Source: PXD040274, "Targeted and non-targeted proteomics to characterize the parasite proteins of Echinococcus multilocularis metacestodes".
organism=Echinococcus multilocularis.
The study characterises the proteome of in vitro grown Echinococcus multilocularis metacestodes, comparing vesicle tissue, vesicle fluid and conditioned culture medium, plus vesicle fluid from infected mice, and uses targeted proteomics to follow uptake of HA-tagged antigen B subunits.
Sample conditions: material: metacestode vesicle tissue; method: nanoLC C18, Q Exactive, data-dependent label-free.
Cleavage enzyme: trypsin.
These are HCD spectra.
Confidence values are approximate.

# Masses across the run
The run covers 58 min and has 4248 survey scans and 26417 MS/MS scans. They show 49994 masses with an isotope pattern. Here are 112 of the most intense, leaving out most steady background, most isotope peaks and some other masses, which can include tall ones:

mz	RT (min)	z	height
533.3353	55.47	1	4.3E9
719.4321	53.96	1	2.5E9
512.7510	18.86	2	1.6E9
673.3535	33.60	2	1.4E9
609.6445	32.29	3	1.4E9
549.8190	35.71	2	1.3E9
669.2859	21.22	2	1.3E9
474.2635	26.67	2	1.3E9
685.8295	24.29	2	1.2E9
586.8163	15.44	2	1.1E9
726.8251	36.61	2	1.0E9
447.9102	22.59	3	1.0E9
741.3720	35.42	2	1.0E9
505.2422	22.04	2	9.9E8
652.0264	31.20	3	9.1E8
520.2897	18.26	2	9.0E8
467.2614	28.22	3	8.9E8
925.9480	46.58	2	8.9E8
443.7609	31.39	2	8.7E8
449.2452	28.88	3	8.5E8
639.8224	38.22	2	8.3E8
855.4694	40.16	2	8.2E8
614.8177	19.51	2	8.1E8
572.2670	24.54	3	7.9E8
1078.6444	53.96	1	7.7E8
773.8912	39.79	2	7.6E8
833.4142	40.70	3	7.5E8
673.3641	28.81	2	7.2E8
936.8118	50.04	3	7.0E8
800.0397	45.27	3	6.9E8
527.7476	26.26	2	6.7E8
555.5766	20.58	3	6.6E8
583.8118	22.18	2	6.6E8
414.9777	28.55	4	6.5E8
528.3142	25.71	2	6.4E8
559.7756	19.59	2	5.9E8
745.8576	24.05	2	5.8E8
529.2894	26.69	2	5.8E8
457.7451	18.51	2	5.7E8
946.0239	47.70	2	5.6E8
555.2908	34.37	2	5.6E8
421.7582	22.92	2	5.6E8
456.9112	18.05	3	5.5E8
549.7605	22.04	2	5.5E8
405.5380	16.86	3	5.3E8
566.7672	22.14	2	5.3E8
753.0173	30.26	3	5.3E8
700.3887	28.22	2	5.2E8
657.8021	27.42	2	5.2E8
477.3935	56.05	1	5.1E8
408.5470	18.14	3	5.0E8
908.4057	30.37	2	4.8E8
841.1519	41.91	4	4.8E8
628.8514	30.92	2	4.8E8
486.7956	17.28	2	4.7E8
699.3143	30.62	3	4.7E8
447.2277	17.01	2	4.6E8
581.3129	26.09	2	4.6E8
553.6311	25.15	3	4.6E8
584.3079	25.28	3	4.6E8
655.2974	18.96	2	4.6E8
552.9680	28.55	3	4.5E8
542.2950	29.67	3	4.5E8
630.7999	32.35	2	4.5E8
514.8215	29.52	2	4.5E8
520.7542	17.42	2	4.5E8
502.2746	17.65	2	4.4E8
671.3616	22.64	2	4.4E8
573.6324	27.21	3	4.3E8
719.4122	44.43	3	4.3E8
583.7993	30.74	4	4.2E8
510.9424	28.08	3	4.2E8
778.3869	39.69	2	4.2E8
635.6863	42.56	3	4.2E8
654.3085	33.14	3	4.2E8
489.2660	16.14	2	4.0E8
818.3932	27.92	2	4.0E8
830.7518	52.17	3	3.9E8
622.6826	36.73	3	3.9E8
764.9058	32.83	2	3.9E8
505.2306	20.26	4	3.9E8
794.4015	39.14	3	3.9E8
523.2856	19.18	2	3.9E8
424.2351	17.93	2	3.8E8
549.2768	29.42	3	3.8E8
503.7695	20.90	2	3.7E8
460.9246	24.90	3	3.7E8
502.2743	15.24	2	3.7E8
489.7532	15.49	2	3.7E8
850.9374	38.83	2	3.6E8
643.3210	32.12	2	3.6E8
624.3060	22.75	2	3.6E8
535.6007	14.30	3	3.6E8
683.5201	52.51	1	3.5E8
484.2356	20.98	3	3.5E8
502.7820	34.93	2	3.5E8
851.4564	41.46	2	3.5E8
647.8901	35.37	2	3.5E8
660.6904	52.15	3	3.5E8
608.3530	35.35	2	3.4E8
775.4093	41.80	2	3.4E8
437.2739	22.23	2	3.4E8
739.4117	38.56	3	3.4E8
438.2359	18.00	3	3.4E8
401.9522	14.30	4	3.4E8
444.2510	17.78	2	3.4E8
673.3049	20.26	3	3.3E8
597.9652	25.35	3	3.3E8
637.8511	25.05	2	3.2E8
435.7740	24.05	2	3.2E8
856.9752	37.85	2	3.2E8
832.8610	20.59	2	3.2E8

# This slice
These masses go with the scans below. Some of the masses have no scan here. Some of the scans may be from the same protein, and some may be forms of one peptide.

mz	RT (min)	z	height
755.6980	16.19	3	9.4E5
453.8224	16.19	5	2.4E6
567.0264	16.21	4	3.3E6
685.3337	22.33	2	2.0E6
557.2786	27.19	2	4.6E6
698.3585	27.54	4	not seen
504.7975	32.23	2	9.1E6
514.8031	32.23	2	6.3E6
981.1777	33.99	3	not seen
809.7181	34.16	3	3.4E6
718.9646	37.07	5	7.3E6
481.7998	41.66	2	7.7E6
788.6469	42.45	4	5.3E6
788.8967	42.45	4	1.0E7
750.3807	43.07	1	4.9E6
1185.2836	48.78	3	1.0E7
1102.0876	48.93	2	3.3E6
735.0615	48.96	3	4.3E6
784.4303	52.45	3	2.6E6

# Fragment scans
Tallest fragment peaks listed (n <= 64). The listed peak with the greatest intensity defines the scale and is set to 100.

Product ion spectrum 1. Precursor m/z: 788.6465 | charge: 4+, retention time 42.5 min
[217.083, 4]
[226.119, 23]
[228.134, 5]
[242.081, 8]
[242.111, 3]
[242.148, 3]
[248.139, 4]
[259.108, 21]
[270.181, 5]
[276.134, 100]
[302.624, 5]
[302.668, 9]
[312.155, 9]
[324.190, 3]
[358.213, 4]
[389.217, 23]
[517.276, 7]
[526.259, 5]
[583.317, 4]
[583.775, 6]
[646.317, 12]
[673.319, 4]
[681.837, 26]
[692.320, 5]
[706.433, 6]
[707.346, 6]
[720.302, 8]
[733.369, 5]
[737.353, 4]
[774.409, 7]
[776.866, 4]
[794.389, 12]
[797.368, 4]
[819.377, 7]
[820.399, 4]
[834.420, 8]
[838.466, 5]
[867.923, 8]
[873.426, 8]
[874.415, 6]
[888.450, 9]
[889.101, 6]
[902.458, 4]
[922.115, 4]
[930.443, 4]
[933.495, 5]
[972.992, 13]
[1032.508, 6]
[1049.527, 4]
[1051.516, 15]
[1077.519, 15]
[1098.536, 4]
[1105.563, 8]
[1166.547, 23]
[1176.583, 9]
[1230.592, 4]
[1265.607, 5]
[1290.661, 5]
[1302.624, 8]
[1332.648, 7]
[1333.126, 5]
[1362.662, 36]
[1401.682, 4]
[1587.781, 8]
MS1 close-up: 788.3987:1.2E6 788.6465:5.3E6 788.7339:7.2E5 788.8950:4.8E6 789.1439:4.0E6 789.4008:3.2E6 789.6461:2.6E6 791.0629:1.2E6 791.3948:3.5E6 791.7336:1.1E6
Peptide: FQIVGFGSSFHPLFPQPVDYNKENVER
Posterior probability: 0.99
Source protein: von Willebrand factor A domain containing protein (EmuJ_001168700, A0A068Y018)
Annotated peaks:
517.276	y(4)+
646.317	y(5)+ +E
774.409	y(6)+ +K
888.450	y(7)+ +N
1051.516	y(8)+ +Y
526.259	y(8)++
1166.547	y(9)+ +D
583.775	y(9)++
1265.607	y(10)+ +V
1362.662	y(11)+ +P
681.837	y(11)++
1587.781	y(13)+ +PQ
794.389	y(13)++
867.923	y(14)++ +F
972.992	y(16)++ +PL
1230.592	y(21)++
1332.648	y(23)++ +GF
276.134	b(2)+ +FQ
389.217	b(3)+ +I
673.319	y(11)-NH3++
737.353	y(12)-NH3++
1032.508	y(17)-H2O++
259.108	b(2)-NH3+
248.139	a(2)+
226.119	int PQ
242.148	int QI
270.181	int IVG
312.155	int PVD
358.213	int PLF

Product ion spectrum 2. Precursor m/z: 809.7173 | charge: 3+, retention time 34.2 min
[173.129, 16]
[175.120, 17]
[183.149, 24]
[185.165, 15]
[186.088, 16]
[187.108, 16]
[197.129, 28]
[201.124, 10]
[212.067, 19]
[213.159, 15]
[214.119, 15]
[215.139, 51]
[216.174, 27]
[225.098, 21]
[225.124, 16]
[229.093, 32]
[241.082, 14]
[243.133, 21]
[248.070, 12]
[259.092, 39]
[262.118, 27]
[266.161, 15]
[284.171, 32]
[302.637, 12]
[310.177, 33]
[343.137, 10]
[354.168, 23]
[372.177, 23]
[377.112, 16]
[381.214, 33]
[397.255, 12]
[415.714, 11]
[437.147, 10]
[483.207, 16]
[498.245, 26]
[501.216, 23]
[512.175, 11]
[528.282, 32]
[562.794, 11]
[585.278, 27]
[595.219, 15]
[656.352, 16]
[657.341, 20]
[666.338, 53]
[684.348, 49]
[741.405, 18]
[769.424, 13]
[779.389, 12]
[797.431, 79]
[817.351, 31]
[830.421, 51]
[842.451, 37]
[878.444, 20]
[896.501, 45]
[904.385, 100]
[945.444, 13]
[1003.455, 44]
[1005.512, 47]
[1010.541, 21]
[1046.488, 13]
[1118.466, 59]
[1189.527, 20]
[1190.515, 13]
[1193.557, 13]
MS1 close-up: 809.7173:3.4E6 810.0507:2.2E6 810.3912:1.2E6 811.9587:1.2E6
Peptide: FNVHSVIVNNNADVSC[Carbamidomethyl]EFAYK
Posterior probability: 0.99
Source protein: von Willebrand factor A domain containing protein (EmuJ_001168700, A0A068Y018)
Annotated peaks:
310.177	y(2)+ +YK
381.214	y(3)+ +A
528.282	y(4)+ +F
817.351	y(6)+ +C[Carbamidomethyl]E
904.385	y(7)+ +S
1003.455	y(8)+ +V
1189.527	y(10)+ +AD
262.118	b(2)+ +FN
498.245	b(4)+ +VH
585.278	b(5)+ +S
684.348	b(6)+ +V
797.431	b(7)+ +I
896.501	b(8)+ +V
1010.541	b(9)+ +N
562.794	b(10)++ +N
666.338	b(6)-H2O+
656.352	a(6)+
185.165	int VI-CO
186.088	int NA
187.108	int SV
213.159	int VI
214.119	int NV
225.098	int HS
229.093	int NN
248.070	int SC[Carbamidomethyl]
343.137	int NNN
377.112	int SC[Carbamidomethyl]E
437.147	int C[Carbamidomethyl]EF

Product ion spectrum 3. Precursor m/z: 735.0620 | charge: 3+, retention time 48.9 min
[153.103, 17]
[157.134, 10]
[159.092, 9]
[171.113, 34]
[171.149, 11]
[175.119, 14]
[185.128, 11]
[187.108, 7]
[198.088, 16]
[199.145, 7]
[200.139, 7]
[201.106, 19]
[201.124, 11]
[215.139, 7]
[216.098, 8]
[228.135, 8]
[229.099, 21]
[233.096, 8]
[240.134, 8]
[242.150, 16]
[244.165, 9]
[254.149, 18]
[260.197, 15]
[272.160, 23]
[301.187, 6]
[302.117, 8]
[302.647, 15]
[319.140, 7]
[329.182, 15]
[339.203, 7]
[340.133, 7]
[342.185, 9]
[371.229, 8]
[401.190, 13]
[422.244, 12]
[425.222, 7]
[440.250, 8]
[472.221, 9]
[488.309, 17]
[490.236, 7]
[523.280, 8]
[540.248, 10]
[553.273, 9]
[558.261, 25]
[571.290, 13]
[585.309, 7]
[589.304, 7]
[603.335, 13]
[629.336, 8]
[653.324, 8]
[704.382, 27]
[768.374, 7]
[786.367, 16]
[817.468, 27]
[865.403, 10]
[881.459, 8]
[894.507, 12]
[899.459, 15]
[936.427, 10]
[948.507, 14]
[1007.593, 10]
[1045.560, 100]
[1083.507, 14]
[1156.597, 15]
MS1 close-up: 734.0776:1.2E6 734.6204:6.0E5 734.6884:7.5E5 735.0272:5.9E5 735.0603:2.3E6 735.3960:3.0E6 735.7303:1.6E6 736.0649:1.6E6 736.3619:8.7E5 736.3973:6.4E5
Peptide: AVTMSVLGSALQPMLTDVELK
Posterior probability: 0.99
Source protein: von Willebrand factor A domain containing protein (EmuJ_001168700, A0A068Y018)
Annotated peaks:
260.197	y(2)+ +LK
488.309	y(4)+ +VE
603.335	y(5)+ +D
704.382	y(6)+ +T
817.468	y(7)+ +L
948.507	y(8)+ +M
1045.560	y(9)+ +P
523.280	y(9)++
171.113	b(2)+ +AV
272.160	b(3)+ +T
490.236	b(5)+ +MS
589.304	b(6)+ +V
371.229	y(3)-H2O+
1156.597	y(10)-NH3+
153.103	b(2)-H2O+
254.149	b(3)-H2O+
472.221	b(5)-H2O+
571.290	b(6)-H2O+
899.459	b(10)-H2O+
244.165	a(3)+
157.134	int AL-CO
185.128	int AL
187.108	int SV
198.088	int GSA-H2O
201.106	int PM-CO
201.124	int VT
215.139	int LT
216.098	int GSA
229.099	int PM
233.096	int TM
242.150	int LQ
329.182	int LGSA
339.203	int LQP
342.185	int PML
558.261	int PMLTD

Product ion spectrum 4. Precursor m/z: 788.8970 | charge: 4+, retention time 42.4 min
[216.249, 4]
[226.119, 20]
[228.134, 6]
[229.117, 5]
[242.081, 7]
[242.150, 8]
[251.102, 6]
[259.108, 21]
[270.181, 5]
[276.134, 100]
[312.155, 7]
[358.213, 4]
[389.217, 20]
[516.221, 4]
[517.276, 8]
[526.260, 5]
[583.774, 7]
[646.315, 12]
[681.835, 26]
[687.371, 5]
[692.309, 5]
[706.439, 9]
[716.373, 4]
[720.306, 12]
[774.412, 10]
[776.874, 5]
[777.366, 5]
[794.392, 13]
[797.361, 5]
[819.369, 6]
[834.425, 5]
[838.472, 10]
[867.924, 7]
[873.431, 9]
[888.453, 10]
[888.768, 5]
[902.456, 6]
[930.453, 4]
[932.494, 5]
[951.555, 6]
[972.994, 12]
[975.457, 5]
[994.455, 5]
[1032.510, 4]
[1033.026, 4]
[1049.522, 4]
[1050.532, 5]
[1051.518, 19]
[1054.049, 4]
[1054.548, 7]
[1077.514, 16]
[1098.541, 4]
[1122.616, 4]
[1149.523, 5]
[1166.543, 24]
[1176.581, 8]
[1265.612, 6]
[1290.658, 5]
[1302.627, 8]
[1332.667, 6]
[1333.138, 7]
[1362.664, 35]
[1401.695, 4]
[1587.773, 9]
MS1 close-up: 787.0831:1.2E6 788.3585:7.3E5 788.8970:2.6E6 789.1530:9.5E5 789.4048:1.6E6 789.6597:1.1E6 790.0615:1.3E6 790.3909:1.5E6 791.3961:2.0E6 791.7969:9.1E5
Peptide: FQIVGFGSSFHPLFPQPVDYNKENVER with an M+1 precursor
Posterior probability: 0.99
Source protein: von Willebrand factor A domain containing protein (EmuJ_001168700, A0A068Y018)
Annotated peaks:
517.276	y(4)+
646.315	y(5)+ +E
774.412	y(6)+ +K
888.453	y(7)+ +N
1051.518	y(8)+ +Y
526.260	y(8)++
1166.543	y(9)+ +D
583.774	y(9)++
1265.612	y(10)+ +V
1362.664	y(11)+ +P
681.835	y(11)++
1587.773	y(13)+ +PQ
794.392	y(13)++
867.924	y(14)++ +F
972.994	y(16)++ +PL
888.768	y(23)+++
276.134	b(2)+ +FQ
389.217	b(3)+ +I
1149.523	y(9)-NH3+
1032.510	y(17)-H2O++
259.108	b(2)-NH3+
226.119	int PQ
229.117	int VE
242.150	int QI
270.181	int IVG
312.155	int PVD
358.213	int PLF

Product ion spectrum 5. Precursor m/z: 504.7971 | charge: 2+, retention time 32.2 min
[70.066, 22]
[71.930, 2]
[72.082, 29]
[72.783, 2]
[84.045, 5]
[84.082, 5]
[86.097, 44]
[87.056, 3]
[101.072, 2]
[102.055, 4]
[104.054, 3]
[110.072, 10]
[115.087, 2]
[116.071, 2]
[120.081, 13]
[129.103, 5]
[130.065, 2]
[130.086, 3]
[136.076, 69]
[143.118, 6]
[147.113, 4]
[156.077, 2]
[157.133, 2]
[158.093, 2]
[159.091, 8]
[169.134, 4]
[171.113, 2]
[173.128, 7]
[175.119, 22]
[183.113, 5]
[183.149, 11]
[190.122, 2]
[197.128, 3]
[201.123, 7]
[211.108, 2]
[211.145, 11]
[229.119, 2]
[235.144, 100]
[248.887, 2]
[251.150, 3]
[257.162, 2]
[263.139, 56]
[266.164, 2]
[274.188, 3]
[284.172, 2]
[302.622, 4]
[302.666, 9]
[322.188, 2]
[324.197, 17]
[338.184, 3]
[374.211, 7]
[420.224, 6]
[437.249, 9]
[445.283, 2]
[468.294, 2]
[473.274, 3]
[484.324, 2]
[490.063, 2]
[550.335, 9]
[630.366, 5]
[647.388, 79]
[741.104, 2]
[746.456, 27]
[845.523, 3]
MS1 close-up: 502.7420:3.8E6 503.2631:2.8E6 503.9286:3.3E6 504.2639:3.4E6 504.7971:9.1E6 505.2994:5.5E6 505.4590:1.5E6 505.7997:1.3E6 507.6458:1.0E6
Peptide: YVVPLYVR
Posterior probability: 0.99
Source protein: von Willebrand factor A domain containing protein (EmuJ_001168700, A0A068Y018)
Annotated peaks:
175.119	y(1)+ +R
274.188	y(2)+ +V
437.249	y(3)+ +Y
550.335	y(4)+ +L
647.388	y(5)+ +P
324.197	y(5)++
746.456	y(6)+ +V
845.523	y(7)+ +V
263.139	b(2)+ +YV
158.093	y(1)-NH3+
257.162	y(2)-NH3+
420.224	y(3)-NH3+
630.366	y(5)-NH3+
235.144	a(2)+
169.134	int VP-CO
183.149	int PL-CO
197.128	int VP
211.145	int PL
374.211	int PLY
473.274	int VPLY
70.066	imm. P
72.082	imm. V
86.097	imm. L/I
136.076	imm. Y

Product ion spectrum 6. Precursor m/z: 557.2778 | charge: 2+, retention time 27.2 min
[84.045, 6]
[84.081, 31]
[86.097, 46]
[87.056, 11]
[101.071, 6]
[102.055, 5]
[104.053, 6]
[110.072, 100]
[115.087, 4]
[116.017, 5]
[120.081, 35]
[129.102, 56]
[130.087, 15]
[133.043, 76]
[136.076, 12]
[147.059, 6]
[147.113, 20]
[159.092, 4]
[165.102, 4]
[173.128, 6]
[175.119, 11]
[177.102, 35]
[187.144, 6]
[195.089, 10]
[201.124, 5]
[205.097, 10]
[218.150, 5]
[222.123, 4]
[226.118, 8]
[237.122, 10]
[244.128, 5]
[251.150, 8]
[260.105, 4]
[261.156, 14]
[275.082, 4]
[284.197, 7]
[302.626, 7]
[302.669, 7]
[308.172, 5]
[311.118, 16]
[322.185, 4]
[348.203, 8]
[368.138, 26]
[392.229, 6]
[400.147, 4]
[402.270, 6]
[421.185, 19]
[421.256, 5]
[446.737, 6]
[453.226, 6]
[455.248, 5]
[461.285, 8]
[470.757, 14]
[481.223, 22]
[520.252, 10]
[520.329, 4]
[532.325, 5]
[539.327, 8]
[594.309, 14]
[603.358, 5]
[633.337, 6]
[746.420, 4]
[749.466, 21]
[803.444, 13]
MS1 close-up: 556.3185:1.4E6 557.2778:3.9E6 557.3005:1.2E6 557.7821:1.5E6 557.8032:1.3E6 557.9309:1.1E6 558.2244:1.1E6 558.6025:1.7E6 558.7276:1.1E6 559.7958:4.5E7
Peptide: [Acetyl]-MHGLIVC[Carbamidomethyl]NK
Posterior probability: 0.90
Source protein: von Willebrand factor A domain containing protein (EmuJ_001168700, A0A068Y018)
Annotated peaks:
147.113	y(1)+ +K
261.156	y(2)+ +N
421.185	y(3)+ +C[Carbamidomethyl]
520.252	y(4)+ +V
633.337	y(5)+ +I
746.420	y(6)+ +L
803.444	y(7)+ +G
470.757	y(8)++ +H
311.118	b(2)+ +[Acetyl]-MH
368.138	b(3)+ +G
481.223	b(4)+ +L
594.309	b(5)+ +I
129.102	y(1)-H2O+
130.087	y(1)-NH3+
244.128	y(2)-NH3+
453.226	a(4)+
195.089	int HG
260.105	int VC[Carbamidomethyl]
275.082	int C[Carbamidomethyl]N
284.197	int GLI
308.172	int HGL
421.256	int HGLI
84.081	imm. K-NH3
86.097	imm. L/I
87.056	imm. N
104.053	imm. M
110.072	imm. H
133.043	imm. C(cam)

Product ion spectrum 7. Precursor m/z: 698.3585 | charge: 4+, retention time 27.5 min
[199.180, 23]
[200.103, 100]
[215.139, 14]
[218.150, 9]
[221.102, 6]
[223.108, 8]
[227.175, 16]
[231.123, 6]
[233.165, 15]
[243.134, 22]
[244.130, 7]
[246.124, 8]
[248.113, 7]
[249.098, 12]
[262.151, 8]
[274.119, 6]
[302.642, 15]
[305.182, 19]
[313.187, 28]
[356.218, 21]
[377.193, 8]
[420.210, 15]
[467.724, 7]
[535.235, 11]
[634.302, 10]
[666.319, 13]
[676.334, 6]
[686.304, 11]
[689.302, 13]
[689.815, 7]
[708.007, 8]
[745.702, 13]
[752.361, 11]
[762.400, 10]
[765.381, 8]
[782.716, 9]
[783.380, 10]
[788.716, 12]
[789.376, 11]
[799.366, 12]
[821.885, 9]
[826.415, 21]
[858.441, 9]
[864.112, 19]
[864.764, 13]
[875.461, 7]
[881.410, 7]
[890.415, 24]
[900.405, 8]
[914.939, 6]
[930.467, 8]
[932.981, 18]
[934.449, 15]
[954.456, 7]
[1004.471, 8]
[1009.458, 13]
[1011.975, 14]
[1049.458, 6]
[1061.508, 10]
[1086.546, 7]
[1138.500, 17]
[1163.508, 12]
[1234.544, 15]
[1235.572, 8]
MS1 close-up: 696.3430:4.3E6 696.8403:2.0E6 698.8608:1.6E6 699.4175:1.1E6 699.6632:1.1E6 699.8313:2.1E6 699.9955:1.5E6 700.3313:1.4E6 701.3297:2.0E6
Peptide: AQLLELVDKHSALHANDGDKVDDSAK with an M+1 precursor
Posterior probability: 0.99
Source protein: von Willebrand factor A domain containing protein (EmuJ_001168700, A0A068Y018)
Annotated peaks:
218.150	y(2)+ +AK
305.182	y(3)+ +S
420.210	y(4)+ +D
535.235	y(5)+ +D
634.302	y(6)+ +V
762.400	y(7)+ +K
934.449	y(9)+ +GD
467.724	y(9)++
1049.458	y(10)+ +D
1163.508	y(11)+ +N
1234.544	y(12)+ +A
686.304	y(13)++ +H
821.885	y(16)++ +SAL
890.415	y(17)++ +H
954.456	y(18)++ +K
1011.975	y(19)++ +D
1061.508	y(20)++ +V
708.007	y(20)+++
745.702	y(21)+++ +L
788.716	y(22)+++ +E
826.415	y(23)+++ +L
864.112	y(24)+++ +L
200.103	b(2)+ +AQ
313.187	b(3)+ +L
881.410	y(17)-H2O++
930.467	p+++
199.180	int LL-CO
215.139	int LE-CO
227.175	int LL
243.134	int LE
244.130	int DK
356.218	int LLE

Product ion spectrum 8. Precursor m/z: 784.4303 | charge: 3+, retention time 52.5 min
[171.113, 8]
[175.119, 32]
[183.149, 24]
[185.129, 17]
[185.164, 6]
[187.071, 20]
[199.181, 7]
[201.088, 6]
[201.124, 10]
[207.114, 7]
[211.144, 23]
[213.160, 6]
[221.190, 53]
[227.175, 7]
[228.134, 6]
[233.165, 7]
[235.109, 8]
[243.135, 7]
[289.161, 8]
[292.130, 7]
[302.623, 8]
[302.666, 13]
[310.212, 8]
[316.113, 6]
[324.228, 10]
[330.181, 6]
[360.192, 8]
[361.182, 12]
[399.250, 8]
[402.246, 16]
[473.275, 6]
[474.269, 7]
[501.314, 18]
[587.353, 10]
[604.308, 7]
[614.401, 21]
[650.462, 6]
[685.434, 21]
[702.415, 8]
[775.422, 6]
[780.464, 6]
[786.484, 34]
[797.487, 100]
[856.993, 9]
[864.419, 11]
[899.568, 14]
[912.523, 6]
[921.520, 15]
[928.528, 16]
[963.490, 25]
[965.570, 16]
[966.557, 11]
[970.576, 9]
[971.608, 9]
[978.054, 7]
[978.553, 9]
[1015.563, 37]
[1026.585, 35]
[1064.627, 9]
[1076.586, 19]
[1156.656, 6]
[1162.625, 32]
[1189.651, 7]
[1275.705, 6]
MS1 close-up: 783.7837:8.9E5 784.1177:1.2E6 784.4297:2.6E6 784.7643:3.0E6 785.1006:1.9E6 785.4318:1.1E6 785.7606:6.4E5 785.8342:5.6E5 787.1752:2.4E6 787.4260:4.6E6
Peptide: FSGLQAPYVLIFSMPLLIGER
Posterior probability: 0.99
Source protein: von Willebrand factor A domain containing protein (EmuJ_001168700, A0A068Y018)
Annotated peaks:
175.119	y(1)+ +R
361.182	y(3)+ +GE
474.269	y(4)+ +I
587.353	y(5)+ +L
797.487	y(7)+ +PL
399.250	y(7)++
928.528	y(8)+ +M
1015.563	y(9)+ +S
1162.625	y(10)+ +F
1275.705	y(11)+ +I
235.109	b(2)+ +FS
292.130	b(3)+ +G
604.308	b(6)+ +LQA
864.419	b(8)+ +PY
963.490	b(9)+ +V
1076.586	b(10)+ +L
1189.651	b(11)+ +I
780.464	y(7)-NH3+
207.114	a(2)+
324.228	int PLL
360.192	int PYV
473.275	int PYVL
Probably co-isolated: KPLVIVAEDVEGEALTALVLNR/3 at m/z 783.79, with y(2)+ 289.161, y(3)+ 402.246, y(4)+ 501.314, y(5)+ 614.401, b(6)+ 650.462, y(6)+ 685.434, y(7)+ 786.484, y(8)+ 899.568, b(9)+ 965.570

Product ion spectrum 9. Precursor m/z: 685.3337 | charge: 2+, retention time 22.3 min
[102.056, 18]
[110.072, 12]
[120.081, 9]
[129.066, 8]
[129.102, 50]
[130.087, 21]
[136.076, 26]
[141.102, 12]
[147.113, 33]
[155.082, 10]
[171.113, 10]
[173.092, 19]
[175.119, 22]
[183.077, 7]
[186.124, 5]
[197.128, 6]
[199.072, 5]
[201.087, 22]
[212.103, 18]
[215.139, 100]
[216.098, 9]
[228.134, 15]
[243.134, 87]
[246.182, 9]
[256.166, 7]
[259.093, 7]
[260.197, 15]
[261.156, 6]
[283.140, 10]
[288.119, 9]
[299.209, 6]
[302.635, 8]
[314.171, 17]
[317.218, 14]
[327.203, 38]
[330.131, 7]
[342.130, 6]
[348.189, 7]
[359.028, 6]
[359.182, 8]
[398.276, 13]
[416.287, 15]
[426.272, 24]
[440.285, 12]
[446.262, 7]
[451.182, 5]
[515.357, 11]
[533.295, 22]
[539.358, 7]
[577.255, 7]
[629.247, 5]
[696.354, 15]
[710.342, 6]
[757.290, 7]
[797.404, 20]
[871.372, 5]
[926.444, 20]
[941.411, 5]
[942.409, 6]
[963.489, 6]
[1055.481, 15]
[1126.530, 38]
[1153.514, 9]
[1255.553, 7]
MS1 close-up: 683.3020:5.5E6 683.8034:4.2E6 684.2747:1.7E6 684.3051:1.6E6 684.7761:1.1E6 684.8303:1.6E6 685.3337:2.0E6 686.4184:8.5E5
Peptide: IEAEETYSEAVK with an M+1 precursor
Posterior probability: 0.99
Source protein: von Willebrand factor A domain containing protein (EmuJ_001168700, A0A068Y018)
Annotated peaks:
147.113	y(1)+ +K
246.182	y(2)+ +V
317.218	y(3)+ +A
446.262	y(4)+ +E
533.295	y(5)+ +S
696.354	y(6)+ +Y
797.404	y(7)+ +T
926.444	y(8)+ +E
1055.481	y(9)+ +E
1126.530	y(10)+ +A
1255.553	y(11)+ +E
243.134	b(2)+ +IE
314.171	b(3)+ +A
129.102	y(1)-H2O+
130.087	y(1)-NH3+
299.209	y(3)-H2O+
215.139	a(2)+
171.113	int AV
173.092	int EA-CO
183.077	int EA-H2O
201.087	int EA
259.093	int EE
288.119	int SEA
330.131	int EAE
451.182	int YSEA
102.056	imm. E
136.076	imm. Y

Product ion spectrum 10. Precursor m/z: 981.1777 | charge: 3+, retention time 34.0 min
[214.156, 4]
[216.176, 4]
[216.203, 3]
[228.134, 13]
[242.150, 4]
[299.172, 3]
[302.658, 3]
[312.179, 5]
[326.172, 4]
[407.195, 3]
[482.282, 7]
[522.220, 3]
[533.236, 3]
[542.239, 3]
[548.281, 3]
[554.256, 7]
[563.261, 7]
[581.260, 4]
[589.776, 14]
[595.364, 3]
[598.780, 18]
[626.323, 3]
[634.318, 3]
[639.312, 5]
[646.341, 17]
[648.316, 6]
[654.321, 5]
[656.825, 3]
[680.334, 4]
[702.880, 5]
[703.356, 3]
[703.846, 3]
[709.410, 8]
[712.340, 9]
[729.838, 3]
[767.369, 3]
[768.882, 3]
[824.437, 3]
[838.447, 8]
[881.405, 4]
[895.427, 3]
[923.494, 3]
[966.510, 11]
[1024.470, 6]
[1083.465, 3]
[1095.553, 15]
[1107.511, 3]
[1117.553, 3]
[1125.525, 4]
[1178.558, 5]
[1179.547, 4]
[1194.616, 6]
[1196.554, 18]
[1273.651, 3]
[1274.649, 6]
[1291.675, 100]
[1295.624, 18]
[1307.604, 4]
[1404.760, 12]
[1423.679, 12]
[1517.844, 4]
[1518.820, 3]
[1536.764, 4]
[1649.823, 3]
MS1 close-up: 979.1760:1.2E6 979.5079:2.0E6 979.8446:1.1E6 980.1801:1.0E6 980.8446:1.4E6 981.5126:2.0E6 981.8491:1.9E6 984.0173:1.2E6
Peptide: LNDTVHSQETAVQILPVEQENLGLHR with an M+1 precursor
Posterior probability: 0.99
Source protein: von Willebrand factor A domain containing protein (EmuJ_001168700, A0A068Y018)
Annotated peaks:
312.179	y(2)+ +HR
482.282	y(4)+ +GL
595.364	y(5)+ +L
709.410	y(6)+ +N
838.447	y(7)+ +E
966.510	y(8)+ +Q
1095.553	y(9)+ +E
548.281	y(9)++
1194.616	y(10)+ +V
1291.675	y(11)+ +P
646.341	y(11)++
1404.760	y(12)+ +L
702.880	y(12)++
1517.844	y(13)+ +I
228.134	b(2)+ +LN
680.334	b(6)+
767.369	b(7)+ +S
895.427	b(8)+ +Q
1024.470	b(9)+ +E
1125.525	b(10)+ +T
563.261	b(10)++
1196.554	b(11)+ +A
598.780	b(11)++
1295.624	b(12)+ +V
648.316	b(12)++
1423.679	b(13)+ +Q
712.340	b(13)++
1536.764	b(14)+ +I
768.882	b(14)++
923.494	b(17)++ +LPV
1274.649	y(11)-NH3+
1107.511	b(10)-H2O+
554.256	b(10)-H2O++
589.776	b(11)-H2O++
639.312	b(12)-H2O++
214.156	int QI-CO
242.150	int QI
299.172	int AVQ
326.172	int PVE

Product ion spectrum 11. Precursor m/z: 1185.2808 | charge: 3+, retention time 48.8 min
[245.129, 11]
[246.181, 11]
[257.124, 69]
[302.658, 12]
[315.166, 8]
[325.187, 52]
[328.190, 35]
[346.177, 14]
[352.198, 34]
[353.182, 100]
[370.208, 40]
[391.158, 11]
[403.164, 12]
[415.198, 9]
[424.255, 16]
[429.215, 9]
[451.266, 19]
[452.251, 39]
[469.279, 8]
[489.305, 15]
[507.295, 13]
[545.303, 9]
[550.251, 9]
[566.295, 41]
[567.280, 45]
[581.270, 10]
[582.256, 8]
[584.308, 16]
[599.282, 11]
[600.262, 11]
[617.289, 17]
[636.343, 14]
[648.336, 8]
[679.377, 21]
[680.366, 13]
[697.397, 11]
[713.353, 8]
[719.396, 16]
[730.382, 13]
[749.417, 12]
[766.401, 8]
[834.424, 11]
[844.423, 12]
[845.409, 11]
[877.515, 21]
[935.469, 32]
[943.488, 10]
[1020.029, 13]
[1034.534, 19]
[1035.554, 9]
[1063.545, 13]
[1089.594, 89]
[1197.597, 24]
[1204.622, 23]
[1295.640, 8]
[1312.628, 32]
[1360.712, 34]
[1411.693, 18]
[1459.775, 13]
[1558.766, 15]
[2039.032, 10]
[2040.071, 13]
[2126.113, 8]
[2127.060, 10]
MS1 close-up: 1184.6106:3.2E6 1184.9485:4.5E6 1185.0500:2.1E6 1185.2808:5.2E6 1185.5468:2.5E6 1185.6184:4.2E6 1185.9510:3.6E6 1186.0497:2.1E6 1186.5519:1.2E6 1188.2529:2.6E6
Peptide: QQIVDISTNTNVISPFTSFVGVDPDKIENFVK with an M+2 precursor
Posterior probability: 0.90
Source protein: von Willebrand factor A domain containing protein (EmuJ_001168700, A0A068Y018)
Annotated peaks:
246.181	y(2)+ +VK
507.295	y(4)+ +NF
636.343	y(5)+ +E
749.417	y(6)+ +I
877.515	y(7)+ +K
1089.594	y(9)+ +PD
545.303	y(9)++
1204.622	y(10)+ +D
1360.712	y(12)+ +GV
1459.775	y(13)+ +V
730.382	y(13)++
2039.032	y(18)+
1020.029	y(18)++
2126.113	y(19)+ +S
1063.545	y(19)++
257.124	b(2)+ +QQ
370.208	b(3)+ +I
469.279	b(4)+ +V
584.308	b(5)+ +D
697.397	b(6)+ +I
352.198	b(3)-H2O+
353.182	b(3)-NH3+
451.266	b(4)-H2O+
452.251	b(4)-NH3+
566.295	b(5)-H2O+
567.280	b(5)-NH3+
679.377	b(6)-H2O+
680.366	b(6)-NH3+
766.401	b(7)-H2O+
1197.597	b(11)-NH3+
1295.640	b(12)-H2O+
245.129	int PF
315.166	int TNV
346.177	int PFT

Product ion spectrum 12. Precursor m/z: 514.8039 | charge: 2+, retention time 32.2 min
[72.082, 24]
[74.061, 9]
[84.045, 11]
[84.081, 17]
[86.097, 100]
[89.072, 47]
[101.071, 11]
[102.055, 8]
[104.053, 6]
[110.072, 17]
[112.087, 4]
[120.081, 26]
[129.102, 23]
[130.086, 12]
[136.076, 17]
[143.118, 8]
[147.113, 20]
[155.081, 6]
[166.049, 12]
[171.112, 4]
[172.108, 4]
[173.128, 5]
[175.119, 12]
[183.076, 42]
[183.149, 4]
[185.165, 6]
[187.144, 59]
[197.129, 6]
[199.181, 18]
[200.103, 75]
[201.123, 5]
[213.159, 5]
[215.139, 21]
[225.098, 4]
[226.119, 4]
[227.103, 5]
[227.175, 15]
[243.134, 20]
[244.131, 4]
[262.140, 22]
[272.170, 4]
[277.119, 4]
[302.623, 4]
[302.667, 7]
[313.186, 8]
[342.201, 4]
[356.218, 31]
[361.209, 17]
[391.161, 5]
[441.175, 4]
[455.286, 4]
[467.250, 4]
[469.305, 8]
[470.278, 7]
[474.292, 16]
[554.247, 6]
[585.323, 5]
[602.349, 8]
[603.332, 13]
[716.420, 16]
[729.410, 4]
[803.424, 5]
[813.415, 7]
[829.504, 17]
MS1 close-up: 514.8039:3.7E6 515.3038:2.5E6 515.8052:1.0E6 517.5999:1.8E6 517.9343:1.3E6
Peptide: AQLLELVDK
Posterior probability: 0.99
Source protein: von Willebrand factor A domain containing protein (EmuJ_001168700, A0A068Y018)
Annotated peaks:
147.113	y(1)+ +K
262.140	y(2)+ +D
361.209	y(3)+ +V
474.292	y(4)+ +L
603.332	y(5)+ +E
716.420	y(6)+ +L
829.504	y(7)+ +L
200.103	b(2)+ +AQ
313.186	b(3)+ +L
129.102	y(1)-H2O+
130.086	y(1)-NH3+
244.131	y(2)-H2O+
585.323	y(5)-H2O+
470.278	y(8)-H2O++
183.076	b(2)-NH3+
172.108	a(2)+
185.165	int LV-CO
199.181	int LL-CO
213.159	int LV
215.139	int LE-CO
227.175	int LL
243.134	int LE
342.201	int ELV
356.218	int LLE
455.286	int LELV
469.305	int LLEL
72.082	imm. V
84.045	imm. E-H2O
84.081	imm. K-NH3
86.097	imm. L/I
101.071	imm. Q
102.055	imm. E

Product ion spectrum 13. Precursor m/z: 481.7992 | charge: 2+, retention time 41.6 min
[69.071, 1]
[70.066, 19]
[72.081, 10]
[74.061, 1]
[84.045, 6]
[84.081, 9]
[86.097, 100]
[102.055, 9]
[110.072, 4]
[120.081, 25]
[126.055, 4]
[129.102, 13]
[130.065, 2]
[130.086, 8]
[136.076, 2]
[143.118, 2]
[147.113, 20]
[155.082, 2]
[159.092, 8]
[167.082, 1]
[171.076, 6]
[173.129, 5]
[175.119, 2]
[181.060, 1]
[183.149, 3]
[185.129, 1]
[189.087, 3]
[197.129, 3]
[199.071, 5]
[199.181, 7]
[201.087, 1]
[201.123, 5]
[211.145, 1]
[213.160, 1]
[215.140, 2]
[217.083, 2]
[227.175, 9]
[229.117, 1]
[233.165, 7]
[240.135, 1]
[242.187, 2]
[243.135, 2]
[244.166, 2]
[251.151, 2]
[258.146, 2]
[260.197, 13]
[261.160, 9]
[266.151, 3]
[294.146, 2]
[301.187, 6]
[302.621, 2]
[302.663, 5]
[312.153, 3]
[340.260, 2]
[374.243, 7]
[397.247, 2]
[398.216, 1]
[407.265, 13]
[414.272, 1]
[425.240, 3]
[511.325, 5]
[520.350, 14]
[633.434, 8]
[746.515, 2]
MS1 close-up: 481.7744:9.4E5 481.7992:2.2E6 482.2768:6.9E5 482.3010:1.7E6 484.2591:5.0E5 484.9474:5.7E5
Peptide: ESLLLFLK
Posterior probability: 0.99
Source protein: von Willebrand factor A domain containing protein (EmuJ_001168700, A0A068Y018)
Annotated peaks:
147.113	y(1)+ +K
260.197	y(2)+ +L
407.265	y(3)+ +F
520.350	y(4)+ +L
633.434	y(5)+ +L
746.515	y(6)+ +L
217.083	b(2)+ +ES
129.102	y(1)-H2O+
130.086	y(1)-NH3+
242.187	y(2)-H2O+
199.071	b(2)-H2O+
312.153	b(3)-H2O+
425.240	b(4)-H2O+
102.055	a(1)+
189.087	a(2)+
173.129	int SL-CO
199.181	int LL-CO
201.123	int SL
227.175	int LL
233.165	int LF-CO
261.160	int LF
340.260	int LLL
374.243	int LLF
84.045	imm. E-H2O
84.081	imm. K-NH3
86.097	imm. L/I
120.081	imm. F

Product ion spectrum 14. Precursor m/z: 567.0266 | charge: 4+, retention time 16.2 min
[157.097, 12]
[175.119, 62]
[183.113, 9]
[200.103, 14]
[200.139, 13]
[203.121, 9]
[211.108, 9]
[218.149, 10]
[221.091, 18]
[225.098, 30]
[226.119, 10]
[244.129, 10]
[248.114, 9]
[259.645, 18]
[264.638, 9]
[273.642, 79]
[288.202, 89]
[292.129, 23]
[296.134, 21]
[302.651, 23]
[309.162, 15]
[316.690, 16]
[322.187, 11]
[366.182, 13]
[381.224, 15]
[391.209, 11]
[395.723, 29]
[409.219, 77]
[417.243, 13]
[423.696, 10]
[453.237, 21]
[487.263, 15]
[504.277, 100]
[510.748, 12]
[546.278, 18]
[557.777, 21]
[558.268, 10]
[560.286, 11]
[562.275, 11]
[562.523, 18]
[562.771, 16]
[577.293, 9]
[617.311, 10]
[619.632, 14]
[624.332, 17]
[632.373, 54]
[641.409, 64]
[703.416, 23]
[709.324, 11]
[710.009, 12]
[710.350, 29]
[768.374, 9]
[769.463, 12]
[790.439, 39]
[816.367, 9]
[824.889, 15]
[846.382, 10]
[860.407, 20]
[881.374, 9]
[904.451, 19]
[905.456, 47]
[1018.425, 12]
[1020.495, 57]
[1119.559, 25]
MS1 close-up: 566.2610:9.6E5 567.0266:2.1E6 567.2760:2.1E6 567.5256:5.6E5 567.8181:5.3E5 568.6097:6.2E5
Peptide: HSALHANDGDKVDDSAKSEIR
Posterior probability: 0.99
Source protein: von Willebrand factor A domain containing protein (EmuJ_001168700, A0A068Y018)
Annotated peaks:
175.119	y(1)+ +R
288.202	y(2)+ +I
417.243	y(3)+ +E
504.277	y(4)+ +S
632.373	y(5)+ +K
316.690	y(5)++
703.416	y(6)+ +A
790.439	y(7)+ +S
395.723	y(7)++
905.456	y(8)+ +D
453.237	y(8)++
1020.495	y(9)+ +D
510.748	y(9)++
1119.559	y(10)+ +V
560.286	y(10)++
624.332	y(11)++ +K
710.350	y(13)++ +GD
824.889	y(15)++ +ND
860.407	y(16)++ +A
619.632	y(17)+++ +H
710.009	y(20)+++ +SAL
225.098	b(2)+ +HS
296.134	b(3)+ +A
409.219	b(4)+ +L
546.278	b(5)+ +H
273.642	b(5)++
617.311	b(6)+ +A
309.162	b(6)++
366.182	b(7)++ +N
846.382	b(8)+ +D
423.696	b(8)++
1018.425	b(10)+ +GD
244.129	y(4)-NH3++
816.367	y(15)-NH3++
391.209	b(4)-H2O+
264.638	b(5)-H2O++
381.224	a(4)+
562.523	p-H2O++++
562.771	p-NH3++++
200.139	int AK
322.187	int ALH

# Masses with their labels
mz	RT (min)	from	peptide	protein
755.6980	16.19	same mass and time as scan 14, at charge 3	HSALHANDGDKVDDSAKSEIR	von Willebrand factor A domain containing protein (A0A068Y018)
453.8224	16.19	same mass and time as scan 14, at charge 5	HSALHANDGDKVDDSAKSEIR	von Willebrand factor A domain containing protein (A0A068Y018)
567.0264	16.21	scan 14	HSALHANDGDKVDDSAKSEIR	von Willebrand factor A domain containing protein (A0A068Y018)
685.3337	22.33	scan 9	IEAEETYSEAVK with an M+1 precursor	von Willebrand factor A domain containing protein (A0A068Y018)
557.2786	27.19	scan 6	[Acetyl]-MHGLIVC[Carbamidomethyl]NK	von Willebrand factor A domain containing protein (A0A068Y018)
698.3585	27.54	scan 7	AQLLELVDKHSALHANDGDKVDDSAK with an M+1 precursor	von Willebrand factor A domain containing protein (A0A068Y018)
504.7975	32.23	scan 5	YVVPLYVR	von Willebrand factor A domain containing protein (A0A068Y018)
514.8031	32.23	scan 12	AQLLELVDK	von Willebrand factor A domain containing protein (A0A068Y018)
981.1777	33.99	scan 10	LNDTVHSQETAVQILPVEQENLGLHR with an M+1 precursor	von Willebrand factor A domain containing protein (A0A068Y018)
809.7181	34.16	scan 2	FNVHSVIVNNNADVSC[Carbamidomethyl]EFAYK	von Willebrand factor A domain containing protein (A0A068Y018)
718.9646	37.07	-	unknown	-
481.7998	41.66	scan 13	ESLLLFLK	von Willebrand factor A domain containing protein (A0A068Y018)
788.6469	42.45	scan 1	FQIVGFGSSFHPLFPQPVDYNKENVER	von Willebrand factor A domain containing protein (A0A068Y018)
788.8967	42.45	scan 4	FQIVGFGSSFHPLFPQPVDYNKENVER with an M+1 precursor	von Willebrand factor A domain containing protein (A0A068Y018)
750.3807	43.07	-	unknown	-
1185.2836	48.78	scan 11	QQIVDISTNTNVISPFTSFVGVDPDKIENFVK with an M+2 precursor	von Willebrand factor A domain containing protein (A0A068Y018)
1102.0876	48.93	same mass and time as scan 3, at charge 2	AVTMSVLGSALQPMLTDVELK	von Willebrand factor A domain containing protein (A0A068Y018)
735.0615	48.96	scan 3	AVTMSVLGSALQPMLTDVELK	von Willebrand factor A domain containing protein (A0A068Y018)
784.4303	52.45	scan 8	FSGLQAPYVLIFSMPLLIGER	von Willebrand factor A domain containing protein (A0A068Y018)

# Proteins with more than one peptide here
- Scans 1, 2, 3, 4, 5, 6, 7, 8, 9, 10, 11, 12, 13 and 14: 13 peptides of von Willebrand factor A domain containing protein (EmuJ_001168700, A0A068Y018). These scans cover residues 1-9, 20-40, 81-92, 129-136, 145-165, 306-313, 321-347, 448-468, 522-547 and 552-613 of its 812 residues.